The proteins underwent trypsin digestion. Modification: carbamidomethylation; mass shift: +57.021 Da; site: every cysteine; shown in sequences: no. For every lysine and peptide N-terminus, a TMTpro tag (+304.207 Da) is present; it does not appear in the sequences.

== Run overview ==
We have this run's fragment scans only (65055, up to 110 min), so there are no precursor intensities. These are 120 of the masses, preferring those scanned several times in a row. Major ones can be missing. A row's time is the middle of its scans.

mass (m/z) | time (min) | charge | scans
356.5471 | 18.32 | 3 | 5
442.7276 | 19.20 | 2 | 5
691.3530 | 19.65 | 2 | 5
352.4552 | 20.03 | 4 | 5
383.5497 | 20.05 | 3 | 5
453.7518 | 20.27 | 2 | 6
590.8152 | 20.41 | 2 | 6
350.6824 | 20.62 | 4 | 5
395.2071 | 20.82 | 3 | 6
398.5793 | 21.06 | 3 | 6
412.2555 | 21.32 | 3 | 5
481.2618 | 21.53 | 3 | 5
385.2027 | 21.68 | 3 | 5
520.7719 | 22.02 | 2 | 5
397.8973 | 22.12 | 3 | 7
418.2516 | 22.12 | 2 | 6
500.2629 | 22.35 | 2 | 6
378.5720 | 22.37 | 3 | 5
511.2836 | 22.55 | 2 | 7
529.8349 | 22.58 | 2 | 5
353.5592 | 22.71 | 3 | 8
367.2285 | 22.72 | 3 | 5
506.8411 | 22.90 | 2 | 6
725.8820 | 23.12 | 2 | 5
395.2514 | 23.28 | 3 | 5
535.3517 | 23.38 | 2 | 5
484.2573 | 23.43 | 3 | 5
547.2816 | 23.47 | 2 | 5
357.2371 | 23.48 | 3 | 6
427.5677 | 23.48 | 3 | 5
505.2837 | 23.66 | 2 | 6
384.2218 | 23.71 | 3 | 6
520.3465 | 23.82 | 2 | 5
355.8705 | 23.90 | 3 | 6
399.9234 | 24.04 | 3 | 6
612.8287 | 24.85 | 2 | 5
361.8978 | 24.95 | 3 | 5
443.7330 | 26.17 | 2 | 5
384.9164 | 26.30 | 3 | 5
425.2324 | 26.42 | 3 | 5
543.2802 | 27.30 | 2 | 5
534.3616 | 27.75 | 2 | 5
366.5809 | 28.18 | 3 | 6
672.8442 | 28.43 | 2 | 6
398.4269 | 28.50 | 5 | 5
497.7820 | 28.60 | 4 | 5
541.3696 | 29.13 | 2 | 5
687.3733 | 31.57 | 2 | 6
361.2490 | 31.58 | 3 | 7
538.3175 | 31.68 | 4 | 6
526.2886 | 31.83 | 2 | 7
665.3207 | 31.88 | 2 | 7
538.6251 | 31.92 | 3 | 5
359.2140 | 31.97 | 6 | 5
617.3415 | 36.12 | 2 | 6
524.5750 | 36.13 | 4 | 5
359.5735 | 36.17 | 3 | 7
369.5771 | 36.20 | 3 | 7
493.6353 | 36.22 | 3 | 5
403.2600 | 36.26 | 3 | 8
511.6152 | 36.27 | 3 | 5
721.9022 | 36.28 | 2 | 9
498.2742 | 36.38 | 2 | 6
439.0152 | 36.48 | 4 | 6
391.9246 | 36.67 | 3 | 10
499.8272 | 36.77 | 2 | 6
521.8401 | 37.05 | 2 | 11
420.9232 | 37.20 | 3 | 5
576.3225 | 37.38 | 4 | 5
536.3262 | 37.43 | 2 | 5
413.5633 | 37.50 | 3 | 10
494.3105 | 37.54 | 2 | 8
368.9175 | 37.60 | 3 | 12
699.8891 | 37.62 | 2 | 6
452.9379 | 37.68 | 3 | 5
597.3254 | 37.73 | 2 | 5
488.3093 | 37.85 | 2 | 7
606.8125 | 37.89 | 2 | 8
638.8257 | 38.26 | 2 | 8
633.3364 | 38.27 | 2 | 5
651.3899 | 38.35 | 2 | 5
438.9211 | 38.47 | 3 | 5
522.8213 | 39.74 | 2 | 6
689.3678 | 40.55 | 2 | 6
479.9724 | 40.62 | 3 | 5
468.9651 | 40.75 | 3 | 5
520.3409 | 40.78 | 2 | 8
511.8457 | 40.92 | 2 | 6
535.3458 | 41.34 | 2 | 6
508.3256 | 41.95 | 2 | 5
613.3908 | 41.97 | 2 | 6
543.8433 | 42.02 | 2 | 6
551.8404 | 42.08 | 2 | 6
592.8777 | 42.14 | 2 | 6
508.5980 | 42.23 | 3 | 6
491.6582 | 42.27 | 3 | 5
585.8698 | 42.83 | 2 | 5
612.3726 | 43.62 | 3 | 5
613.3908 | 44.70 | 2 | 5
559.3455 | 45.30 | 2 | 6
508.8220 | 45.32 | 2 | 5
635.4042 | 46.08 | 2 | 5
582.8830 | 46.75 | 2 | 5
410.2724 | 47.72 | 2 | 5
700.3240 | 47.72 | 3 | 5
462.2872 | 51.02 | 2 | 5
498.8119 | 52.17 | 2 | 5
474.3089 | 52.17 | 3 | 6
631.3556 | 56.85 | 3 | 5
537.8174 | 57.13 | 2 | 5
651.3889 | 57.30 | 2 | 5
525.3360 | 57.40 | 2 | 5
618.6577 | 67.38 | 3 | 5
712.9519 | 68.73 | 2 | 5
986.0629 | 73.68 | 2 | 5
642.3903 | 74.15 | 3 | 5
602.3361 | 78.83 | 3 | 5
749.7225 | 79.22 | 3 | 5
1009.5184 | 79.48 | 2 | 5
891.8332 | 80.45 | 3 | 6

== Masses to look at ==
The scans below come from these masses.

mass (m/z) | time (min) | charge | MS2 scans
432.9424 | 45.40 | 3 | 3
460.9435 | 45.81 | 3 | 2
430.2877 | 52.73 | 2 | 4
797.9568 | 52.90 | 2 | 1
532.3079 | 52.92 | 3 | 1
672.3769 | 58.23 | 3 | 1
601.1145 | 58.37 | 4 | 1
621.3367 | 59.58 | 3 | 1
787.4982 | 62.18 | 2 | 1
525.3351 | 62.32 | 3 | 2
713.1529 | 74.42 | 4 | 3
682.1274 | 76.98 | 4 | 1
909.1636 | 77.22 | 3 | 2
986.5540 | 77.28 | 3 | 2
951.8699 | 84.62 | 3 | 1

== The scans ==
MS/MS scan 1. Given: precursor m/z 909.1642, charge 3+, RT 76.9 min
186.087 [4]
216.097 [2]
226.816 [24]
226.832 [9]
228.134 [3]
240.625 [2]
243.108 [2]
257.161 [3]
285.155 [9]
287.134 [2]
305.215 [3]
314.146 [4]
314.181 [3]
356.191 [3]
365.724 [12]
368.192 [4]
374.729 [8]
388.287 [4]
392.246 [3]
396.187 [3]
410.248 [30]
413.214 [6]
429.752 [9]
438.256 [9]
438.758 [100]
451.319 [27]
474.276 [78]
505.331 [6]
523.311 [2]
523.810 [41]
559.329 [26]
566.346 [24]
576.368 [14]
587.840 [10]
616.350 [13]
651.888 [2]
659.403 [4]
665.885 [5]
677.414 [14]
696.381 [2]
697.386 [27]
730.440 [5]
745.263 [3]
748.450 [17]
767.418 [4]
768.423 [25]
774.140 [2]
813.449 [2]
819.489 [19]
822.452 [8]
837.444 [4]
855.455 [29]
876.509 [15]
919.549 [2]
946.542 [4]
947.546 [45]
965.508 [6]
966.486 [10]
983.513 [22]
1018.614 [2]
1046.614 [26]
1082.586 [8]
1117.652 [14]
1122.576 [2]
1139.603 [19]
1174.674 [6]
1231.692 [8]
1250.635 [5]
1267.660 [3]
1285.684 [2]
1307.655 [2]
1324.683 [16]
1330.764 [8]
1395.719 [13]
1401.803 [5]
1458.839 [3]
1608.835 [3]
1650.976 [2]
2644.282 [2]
Likeliest peptide: SLATAAGAVAGGVAGQGVQSAMN(+0.98)K (confident)
Assignments: 186.087 [GQ internal]; 216.097 [QS internal]; 228.134 [VQ internal]; 243.108 [GQG internal]; 285.155 [QGV internal]; 287.134 [QSA internal]; 305.215 [whole tag]; 314.146 [AGQG internal]; 356.191 [VAGQ internal]; 392.246 [b1]; 413.214 [QGVQ internal]; 451.319 [y1]; 505.331 [b2]; 566.346 [y2]; 576.368 [b3]; 659.403 [b4-H2O]; 677.414 [b4]; 697.386 [y3]; 730.440 [b5-H2O]; 748.450 [b5]; 768.423 [y4]; 819.489 [b6]; 837.444 [y5-H2O]; 855.455 [y5]; 876.509 [b7]; 919.549 [a8]; 947.546 [b8]; 965.508 [y6-H2O]; 966.486 [y6-NH3]; 983.513 [y6]; 1018.614 [a9]; 1046.614 [b9]; 1082.586 [y7]; 1117.652 [b10]; 1122.576 [y8-NH3]; 1139.603 [y8]; 1174.674 [b11]; 1231.692 [b12]; 1250.635 [y9-NH3]; 1267.660 [y9]; 1307.655 [y10-NH3]; 1324.683 [y10]; 1330.764 [b13]; 1395.719 [y11]; 1401.803 [b14]; 1608.835 [y14]

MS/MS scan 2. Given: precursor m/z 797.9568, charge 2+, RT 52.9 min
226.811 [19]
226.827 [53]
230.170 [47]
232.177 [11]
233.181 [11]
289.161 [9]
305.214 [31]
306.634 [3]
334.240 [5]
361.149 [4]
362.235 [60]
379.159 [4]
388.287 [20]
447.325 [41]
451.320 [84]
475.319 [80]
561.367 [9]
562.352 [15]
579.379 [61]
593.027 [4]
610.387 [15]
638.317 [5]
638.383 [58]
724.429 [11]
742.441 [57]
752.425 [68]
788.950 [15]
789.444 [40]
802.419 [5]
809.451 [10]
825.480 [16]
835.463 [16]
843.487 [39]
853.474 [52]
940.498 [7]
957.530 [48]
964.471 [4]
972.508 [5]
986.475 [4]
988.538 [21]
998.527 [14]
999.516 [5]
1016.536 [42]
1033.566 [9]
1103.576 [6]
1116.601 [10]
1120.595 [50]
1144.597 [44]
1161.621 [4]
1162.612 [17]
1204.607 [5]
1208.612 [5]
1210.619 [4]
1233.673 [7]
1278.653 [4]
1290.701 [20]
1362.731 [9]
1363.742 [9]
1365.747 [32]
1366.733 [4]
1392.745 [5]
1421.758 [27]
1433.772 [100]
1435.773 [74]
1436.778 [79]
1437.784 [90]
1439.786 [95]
Likeliest peptide: GIYNTYQK (confident)
Assignments: 305.214 [whole tag]; 334.240 [a1]; 361.149 [YNT-H2O internal]; 362.235 [b1]; 379.159 [YNT internal]; 447.325 [a2]; 451.320 [y1]; 475.319 [b2]; 561.367 [y2-H2O]; 562.352 [y2-NH3]; 579.379 [y2]; 610.387 [a3]; 638.383 [b3]; 724.429 [y3-H2O]; 742.441 [y3]; 752.425 [b4]; 788.950 [parent-H2O++]; 789.444 [parent-NH3++]; 825.480 [y4-H2O]; 835.463 [b5-H2O]; 843.487 [y4]; 853.474 [b5]; 940.498 [y5-NH3]; 957.530 [y5]; 988.538 [a6]; 998.527 [b6-H2O]; 999.516 [b6-NH3]; 1016.536 [b6]; 1103.576 [y6-NH3]; 1116.601 [a7]; 1120.595 [y6]; 1144.597 [b7]; 1233.673 [y7]

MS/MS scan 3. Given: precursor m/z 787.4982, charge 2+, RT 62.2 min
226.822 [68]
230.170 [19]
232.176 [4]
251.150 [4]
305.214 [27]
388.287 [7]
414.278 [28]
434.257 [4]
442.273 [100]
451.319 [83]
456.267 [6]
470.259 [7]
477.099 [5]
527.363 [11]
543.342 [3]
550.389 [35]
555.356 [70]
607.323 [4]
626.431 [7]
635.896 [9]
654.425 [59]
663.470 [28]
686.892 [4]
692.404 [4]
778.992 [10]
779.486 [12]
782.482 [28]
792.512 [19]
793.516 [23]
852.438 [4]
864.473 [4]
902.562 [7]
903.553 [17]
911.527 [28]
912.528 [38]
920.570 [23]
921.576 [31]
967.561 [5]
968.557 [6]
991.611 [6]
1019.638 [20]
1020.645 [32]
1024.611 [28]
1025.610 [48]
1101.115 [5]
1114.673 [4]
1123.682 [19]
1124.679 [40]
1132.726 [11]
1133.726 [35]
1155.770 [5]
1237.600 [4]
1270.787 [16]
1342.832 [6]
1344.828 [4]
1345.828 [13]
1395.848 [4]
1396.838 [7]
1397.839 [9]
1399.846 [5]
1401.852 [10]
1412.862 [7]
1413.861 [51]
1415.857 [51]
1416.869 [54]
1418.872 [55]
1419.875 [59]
Likeliest peptide: HLVQELVK (confident)
Assignments: 305.214 [whole tag]; 414.278 [a1]; 442.273 [b1]; 451.319 [y1]; 456.267 [b5++]; 470.259 [LVQE internal]; 527.363 [a2]; 550.389 [y2]; 555.356 [b2]; 626.431 [a3]; 654.425 [b3]; 663.470 [y3]; 778.992 [parent-NH3++]; 782.482 [b4]; 792.512 [y4]; 902.562 [y5-H2O]; 903.553 [y5-NH3]; 911.527 [b5]; 920.570 [y5]; 1019.638 [y6]; 1024.611 [b6]; 1123.682 [b7]; 1132.726 [y7]

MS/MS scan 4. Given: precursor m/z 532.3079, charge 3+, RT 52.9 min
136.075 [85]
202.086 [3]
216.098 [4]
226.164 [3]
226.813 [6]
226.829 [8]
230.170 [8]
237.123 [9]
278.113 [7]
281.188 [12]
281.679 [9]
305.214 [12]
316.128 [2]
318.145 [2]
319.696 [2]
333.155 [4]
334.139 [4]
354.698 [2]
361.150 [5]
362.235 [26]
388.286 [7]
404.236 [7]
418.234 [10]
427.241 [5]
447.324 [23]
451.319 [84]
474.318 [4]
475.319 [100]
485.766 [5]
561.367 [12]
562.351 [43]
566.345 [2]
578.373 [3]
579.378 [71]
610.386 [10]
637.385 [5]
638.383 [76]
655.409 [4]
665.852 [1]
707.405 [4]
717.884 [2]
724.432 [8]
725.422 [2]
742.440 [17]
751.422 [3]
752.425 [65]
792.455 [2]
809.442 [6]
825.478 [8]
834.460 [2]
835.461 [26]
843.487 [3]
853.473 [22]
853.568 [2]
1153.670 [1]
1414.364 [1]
Same neutral mass as scan 2, at another charge and at about the same time. Recurring here: that scan's b2, b3, b4, b5, y1, y2, y3 and y4.
Likeliest peptide: GIYNTYQK (confident)
Assignments: 136.075 [imm(Y)]; 216.098 [NT internal]; 226.164 [y1++]; 278.113 [YN internal]; 281.679 [y2-NH3++]; 305.214 [whole tag]; 362.235 [b1]; 447.324 [a2]; 451.319 [y1]; 475.319 [b2]; 561.367 [y2-H2O]; 562.351 [y2-NH3]; 579.378 [y2]; 610.386 [a3]; 638.383 [b3]; 724.432 [y3-H2O]; 742.440 [y3]; 752.425 [b4]; 825.478 [y4-H2O]; 835.461 [b5-H2O]; 843.487 [y4]; 853.473 [b5]

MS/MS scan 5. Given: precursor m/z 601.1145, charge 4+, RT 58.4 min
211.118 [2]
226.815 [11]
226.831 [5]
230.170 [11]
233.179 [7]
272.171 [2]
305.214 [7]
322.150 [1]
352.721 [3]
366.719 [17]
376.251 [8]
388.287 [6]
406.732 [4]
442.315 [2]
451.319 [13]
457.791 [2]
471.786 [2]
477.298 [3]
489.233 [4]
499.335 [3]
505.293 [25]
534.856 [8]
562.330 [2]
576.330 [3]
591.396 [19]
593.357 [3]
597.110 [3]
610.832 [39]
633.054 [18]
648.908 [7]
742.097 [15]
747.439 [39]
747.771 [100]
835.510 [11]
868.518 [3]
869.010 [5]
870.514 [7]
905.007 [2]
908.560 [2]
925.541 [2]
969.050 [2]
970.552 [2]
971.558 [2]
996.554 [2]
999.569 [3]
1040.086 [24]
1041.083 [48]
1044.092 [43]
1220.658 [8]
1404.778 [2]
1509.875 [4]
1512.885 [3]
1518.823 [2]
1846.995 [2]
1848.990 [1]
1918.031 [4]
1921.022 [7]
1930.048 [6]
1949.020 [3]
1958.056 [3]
Likeliest peptide: AEARPIYDIANKK (confident)
Assignments: 305.214 [whole tag]; 366.719 [b4++]; 376.251 [b1]; 406.732 [b5-NH3++]; 442.315 [y2++]; 451.319 [y1]; 471.786 [b6++]; 477.298 [a2]; 489.233 [PIYD internal]; 499.335 [y3++]; 505.293 [b2]; 534.856 [y4++]; 576.330 [b3]; 591.396 [y5++]; 610.832 [b8++]; 633.054 [y11+++]; 648.908 [y6++]; 835.510 [y9++]; 925.541 [b6-NH3]; 1220.658 [b8]; 1404.778 [b10]; 1518.823 [b11]

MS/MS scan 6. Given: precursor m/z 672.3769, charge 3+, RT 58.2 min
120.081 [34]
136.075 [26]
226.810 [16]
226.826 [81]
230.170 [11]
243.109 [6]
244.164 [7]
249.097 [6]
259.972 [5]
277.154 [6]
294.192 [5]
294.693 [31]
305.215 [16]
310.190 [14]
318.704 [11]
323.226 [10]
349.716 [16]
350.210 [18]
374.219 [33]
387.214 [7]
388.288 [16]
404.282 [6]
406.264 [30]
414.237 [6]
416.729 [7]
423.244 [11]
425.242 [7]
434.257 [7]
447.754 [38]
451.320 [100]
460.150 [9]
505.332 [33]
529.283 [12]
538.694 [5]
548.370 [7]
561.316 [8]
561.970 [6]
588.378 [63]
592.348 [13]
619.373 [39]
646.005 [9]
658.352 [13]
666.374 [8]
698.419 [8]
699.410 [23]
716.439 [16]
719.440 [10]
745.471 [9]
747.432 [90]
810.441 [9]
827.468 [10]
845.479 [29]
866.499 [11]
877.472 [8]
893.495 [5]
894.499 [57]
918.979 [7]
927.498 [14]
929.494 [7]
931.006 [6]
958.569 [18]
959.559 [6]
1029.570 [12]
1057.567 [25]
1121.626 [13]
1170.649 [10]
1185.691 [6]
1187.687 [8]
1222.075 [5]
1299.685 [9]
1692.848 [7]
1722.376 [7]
Likeliest peptide: TVNQFYLEQHK (confident)
Assignments: 120.081 [imm(F)]; 136.075 [imm(Y)]; 243.109 [NQ internal]; 277.154 [YL internal]; 294.693 [y2++]; 305.215 [whole tag]; 350.210 [y3-NH3++]; 406.264 [b1]; 414.237 [y4-H2O++]; 423.244 [y4++]; 451.320 [y1]; 505.332 [b2]; 561.316 [y6++]; 588.378 [y2]; 619.373 [b3]; 666.374 [parent-H2O+++]; 699.410 [y3-NH3]; 716.439 [y3]; 719.440 [a4]; 747.432 [b4]; 827.468 [y4-H2O]; 845.479 [y4]; 877.472 [b5-NH3]; 894.499 [b5]; 958.569 [y5]; 1029.570 [a6]; 1057.567 [b6]; 1121.626 [y6]; 1170.649 [b7]; 1299.685 [b8]

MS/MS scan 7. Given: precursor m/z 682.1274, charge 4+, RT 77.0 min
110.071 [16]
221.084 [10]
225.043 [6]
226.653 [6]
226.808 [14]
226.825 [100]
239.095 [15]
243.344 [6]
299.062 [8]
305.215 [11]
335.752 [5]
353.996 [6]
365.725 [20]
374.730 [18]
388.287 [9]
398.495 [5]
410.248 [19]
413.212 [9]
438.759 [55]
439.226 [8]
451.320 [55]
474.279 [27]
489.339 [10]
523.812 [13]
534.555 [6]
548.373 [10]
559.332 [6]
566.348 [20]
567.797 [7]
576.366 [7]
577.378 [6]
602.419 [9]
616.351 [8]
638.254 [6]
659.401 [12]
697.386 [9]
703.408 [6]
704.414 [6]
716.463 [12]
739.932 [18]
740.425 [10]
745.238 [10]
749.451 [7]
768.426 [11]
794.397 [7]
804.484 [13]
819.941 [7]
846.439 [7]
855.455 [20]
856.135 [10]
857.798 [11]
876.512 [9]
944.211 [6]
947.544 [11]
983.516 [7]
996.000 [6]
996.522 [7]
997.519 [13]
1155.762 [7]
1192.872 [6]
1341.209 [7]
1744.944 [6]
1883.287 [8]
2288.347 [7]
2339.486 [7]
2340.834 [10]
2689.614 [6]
Same neutral mass as scan 1, in a different charge state and at about the same time. The peaks in common include that scan's b7, b8, y1, y2, y3, y4, y5 and y6.
Likeliest peptide: SLATAAGAVAGGVAGQGVQSAMN(+0.98)K (fairly confident)
Assignments: 305.215 [whole tag]; 413.212 [QGVQ internal]; 451.320 [y1]; 548.373 [a3]; 566.348 [y2]; 576.366 [b3]; 659.401 [b4-H2O]; 697.386 [y3]; 768.426 [y4]; 855.455 [y5]; 876.512 [b7]; 947.544 [b8]; 983.516 [y6]

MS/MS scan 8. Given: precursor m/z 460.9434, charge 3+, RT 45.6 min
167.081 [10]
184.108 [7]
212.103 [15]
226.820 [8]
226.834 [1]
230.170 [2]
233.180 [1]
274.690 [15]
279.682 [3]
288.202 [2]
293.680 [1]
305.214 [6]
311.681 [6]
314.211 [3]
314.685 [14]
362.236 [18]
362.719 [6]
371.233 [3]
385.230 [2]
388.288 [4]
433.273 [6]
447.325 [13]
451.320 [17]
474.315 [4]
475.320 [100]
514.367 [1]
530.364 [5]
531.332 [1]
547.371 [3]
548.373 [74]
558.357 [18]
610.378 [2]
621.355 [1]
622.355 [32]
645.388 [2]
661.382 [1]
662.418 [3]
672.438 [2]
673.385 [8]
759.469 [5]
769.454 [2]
Likeliest peptide: GLM(+15.99)PNPK (confident)
Assignments: 184.108 [PN-CO internal]; 212.103 [PN internal]; 274.690 [y2++]; 305.214 [whole tag]; 362.236 [b1]; 447.325 [a2]; 451.320 [y1]; 475.320 [b2]; 530.364 [y2-H2O]; 548.373 [y2]; 558.357 [b3-CH4SO]; 622.355 [b3]; 645.388 [y3-NH3]; 662.418 [y3]; 759.469 [y4]; 769.454 [b5-CH4SO]

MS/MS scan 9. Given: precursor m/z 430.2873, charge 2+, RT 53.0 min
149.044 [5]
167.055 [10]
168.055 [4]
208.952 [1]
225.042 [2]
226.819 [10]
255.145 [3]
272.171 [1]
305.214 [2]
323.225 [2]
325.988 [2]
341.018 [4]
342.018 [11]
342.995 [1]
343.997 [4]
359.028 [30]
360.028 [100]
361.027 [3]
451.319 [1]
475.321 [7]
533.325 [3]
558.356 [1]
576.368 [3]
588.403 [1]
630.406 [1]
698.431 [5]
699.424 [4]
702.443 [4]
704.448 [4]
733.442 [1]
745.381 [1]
Likeliest peptide: none found

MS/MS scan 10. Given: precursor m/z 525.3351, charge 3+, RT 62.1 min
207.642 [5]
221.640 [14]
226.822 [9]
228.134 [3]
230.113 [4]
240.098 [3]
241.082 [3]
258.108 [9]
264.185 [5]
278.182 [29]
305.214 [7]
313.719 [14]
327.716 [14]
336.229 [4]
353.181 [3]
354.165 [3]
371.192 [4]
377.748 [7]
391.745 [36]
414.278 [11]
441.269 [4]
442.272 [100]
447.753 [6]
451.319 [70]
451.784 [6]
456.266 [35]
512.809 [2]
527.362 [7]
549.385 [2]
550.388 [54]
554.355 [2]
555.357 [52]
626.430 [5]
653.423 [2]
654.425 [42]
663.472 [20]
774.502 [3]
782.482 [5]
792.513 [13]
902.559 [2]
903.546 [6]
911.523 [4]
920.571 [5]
Same neutral mass as scan 3, at another charge and at about the same time. Shared peaks include that scan's b4, b5, b5++, y1, y2, y3, y4 and y5.
Likeliest peptide: HLVQELVK (confident)
Assignments: 221.640 [b1++]; 228.134 [VQ internal]; 230.113 [QE-CO internal]; 240.098 [QE-H2O internal]; 258.108 [QE internal]; 278.182 [b2++]; 305.214 [whole tag]; 327.716 [b3++]; 353.181 [QEL-H2O internal]; 371.192 [QEL internal]; 391.745 [b4++]; 414.278 [a1]; 442.272 [b1]; 447.753 [b5-NH3++]; 451.319 [y1]; 451.784 [y5-H2O++]; 456.266 [b5++]; 512.809 [b6++]; 527.362 [a2]; 550.388 [y2]; 555.357 [b2]; 626.430 [a3]; 654.425 [b3]; 663.472 [y3]; 774.502 [y4-H2O]; 782.482 [b4]; 792.513 [y4]; 902.559 [y5-H2O]; 903.546 [y5-NH3]; 911.523 [b5]; 920.571 [y5]

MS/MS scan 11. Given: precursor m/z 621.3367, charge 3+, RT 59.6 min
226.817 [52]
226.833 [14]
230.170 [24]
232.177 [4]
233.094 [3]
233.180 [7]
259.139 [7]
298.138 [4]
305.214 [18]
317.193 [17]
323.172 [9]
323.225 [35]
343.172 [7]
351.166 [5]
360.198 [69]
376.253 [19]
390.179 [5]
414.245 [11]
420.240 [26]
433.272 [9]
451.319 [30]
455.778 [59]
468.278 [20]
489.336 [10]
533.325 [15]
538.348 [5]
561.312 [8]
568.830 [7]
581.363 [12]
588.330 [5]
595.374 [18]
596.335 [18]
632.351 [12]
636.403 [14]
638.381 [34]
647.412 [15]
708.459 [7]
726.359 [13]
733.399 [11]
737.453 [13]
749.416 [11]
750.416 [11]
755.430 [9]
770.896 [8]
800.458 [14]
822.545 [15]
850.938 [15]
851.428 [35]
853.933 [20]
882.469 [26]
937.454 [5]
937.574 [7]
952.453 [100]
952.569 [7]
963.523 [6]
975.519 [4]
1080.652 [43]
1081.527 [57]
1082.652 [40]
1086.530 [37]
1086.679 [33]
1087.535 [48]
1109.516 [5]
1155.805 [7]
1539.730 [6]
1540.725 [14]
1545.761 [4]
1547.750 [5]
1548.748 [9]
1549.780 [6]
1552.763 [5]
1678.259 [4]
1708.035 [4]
Likeliest peptide: unassigned

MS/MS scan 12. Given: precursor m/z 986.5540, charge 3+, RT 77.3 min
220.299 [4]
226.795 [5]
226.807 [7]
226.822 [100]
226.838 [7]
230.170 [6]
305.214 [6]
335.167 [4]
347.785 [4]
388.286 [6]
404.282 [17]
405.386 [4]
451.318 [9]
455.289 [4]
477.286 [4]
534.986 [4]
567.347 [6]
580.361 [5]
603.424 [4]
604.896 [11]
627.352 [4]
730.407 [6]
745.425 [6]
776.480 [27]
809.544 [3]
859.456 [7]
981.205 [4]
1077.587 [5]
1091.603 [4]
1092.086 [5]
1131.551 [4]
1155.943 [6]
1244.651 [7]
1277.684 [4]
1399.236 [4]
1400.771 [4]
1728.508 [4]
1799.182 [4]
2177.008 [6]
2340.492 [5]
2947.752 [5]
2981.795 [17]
Likeliest peptide: VYYENGTLYINDKPVEK (confident)
Assignments: 305.214 [whole tag]; 404.282 [b1]; 451.318 [y1]; 567.347 [b2]; 580.361 [y2]; 604.896 [y5++]; 730.407 [b3]; 776.480 [y4]; 859.456 [b4]; 1091.603 [b13++]; 1131.551 [b7]; 1244.651 [b8]; 1277.684 [y16++]

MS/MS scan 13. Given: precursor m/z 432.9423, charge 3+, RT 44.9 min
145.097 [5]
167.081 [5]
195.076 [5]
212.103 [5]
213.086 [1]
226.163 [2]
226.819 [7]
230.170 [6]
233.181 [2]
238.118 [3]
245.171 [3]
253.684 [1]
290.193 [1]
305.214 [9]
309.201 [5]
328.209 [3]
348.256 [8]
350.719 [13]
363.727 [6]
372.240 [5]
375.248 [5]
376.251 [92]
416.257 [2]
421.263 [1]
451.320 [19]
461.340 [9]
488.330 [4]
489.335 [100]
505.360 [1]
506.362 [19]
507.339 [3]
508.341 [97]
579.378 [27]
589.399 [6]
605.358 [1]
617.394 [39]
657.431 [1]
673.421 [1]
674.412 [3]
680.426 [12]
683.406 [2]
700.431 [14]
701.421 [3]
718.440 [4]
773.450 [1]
Likeliest peptide: ALQTAGK (confident)
Assignments: 226.163 [y1++]; 290.193 [y3++]; 305.214 [whole tag]; 348.256 [a1]; 376.251 [b1]; 451.320 [y1]; 461.340 [a2]; 489.335 [b2]; 508.341 [y2]; 579.378 [y3]; 589.399 [a3]; 617.394 [b3]; 680.426 [y4]; 700.431 [b4-H2O]; 701.421 [b4-NH3]; 718.440 [b4]

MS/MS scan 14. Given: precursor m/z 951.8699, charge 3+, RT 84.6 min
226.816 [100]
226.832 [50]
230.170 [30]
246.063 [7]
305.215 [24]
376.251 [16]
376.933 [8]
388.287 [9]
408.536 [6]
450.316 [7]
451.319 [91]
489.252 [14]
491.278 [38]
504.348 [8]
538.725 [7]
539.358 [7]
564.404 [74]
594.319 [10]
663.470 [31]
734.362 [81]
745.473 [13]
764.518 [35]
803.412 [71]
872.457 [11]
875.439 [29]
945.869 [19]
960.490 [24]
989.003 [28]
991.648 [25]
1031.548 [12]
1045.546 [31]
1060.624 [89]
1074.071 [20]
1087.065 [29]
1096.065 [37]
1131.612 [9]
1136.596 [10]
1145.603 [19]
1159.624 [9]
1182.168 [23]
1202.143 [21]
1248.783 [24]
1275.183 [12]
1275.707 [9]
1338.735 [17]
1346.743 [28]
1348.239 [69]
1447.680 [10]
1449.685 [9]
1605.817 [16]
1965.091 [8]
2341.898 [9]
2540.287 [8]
Likeliest peptide: ADQDSRPIGVFDSGIGGLTVLK (confident)
Assignments: 305.215 [whole tag]; 376.251 [b1]; 451.319 [y1]; 489.252 [b6++]; 491.278 [b2]; 564.404 [y2]; 594.319 [b8++]; 663.470 [y3]; 734.362 [b4]; 764.518 [y4]; 803.412 [b12++]; 875.439 [b14++]; 945.869 [parent-H2O+++]; 960.490 [b16++]; 989.003 [b17++]; 991.648 [y7]; 1045.546 [b18++]; 1060.624 [y18++]; 1087.065 [b19-H2O++]; 1096.065 [b19++]; 1136.596 [b20-H2O++]; 1145.603 [b20++]; 1182.168 [y20++]; 1202.143 [b21++]; 1248.783 [y10]; 1605.817 [b12]

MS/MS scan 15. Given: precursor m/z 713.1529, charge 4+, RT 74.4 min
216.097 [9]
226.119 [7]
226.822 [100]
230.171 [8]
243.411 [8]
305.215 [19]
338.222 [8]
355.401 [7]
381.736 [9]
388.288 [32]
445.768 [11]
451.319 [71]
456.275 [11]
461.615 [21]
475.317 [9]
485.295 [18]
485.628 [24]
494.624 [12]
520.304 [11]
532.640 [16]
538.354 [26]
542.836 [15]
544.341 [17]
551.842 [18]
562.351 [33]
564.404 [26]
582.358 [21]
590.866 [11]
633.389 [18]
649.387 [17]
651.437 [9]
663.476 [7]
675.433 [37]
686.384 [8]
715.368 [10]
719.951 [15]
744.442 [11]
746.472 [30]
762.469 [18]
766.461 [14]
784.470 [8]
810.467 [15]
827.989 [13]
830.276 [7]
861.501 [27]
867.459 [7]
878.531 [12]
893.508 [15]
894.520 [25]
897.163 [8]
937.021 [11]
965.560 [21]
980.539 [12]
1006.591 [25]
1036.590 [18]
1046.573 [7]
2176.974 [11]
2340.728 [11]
Likeliest peptide: VASLSQSSMSEKPVDLMK (confident)
Assignments: 305.215 [whole tag]; 451.319 [y1]; 475.317 [b2]; 544.341 [b3-H2O]; 562.351 [b3]; 582.358 [y2]; 649.387 [SEK internal]; 675.433 [b4]; 719.951 [y7++]; 762.469 [b5]; 784.470 [y8++]; 810.467 [y4]; 827.989 [y9++]; 893.508 [y10++]; 937.021 [y11++]; 980.539 [y12++]; 1006.591 [y6]; 1046.573 [b8-H2O]

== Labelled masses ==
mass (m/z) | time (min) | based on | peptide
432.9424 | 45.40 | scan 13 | ALQTAGK
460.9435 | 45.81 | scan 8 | GLM(+15.99)PNPK
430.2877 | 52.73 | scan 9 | not assigned
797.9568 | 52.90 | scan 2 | GIYNTYQK
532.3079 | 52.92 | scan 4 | GIYNTYQK
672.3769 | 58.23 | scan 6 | TVNQFYLEQHK
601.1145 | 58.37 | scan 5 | AEARPIYDIANKK
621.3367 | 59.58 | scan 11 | not assigned
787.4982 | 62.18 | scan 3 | HLVQELVK
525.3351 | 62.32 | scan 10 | HLVQELVK
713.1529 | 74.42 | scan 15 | VASLSQSSMSEKPVDLMK
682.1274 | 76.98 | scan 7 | SLATAAGAVAGGVAGQGVQSAMN(+0.98)K
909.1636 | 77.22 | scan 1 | SLATAAGAVAGGVAGQGVQSAMN(+0.98)K
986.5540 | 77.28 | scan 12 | VYYENGTLYINDKPVEK
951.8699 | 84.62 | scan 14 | ADQDSRPIGVFDSGIGGLTVLK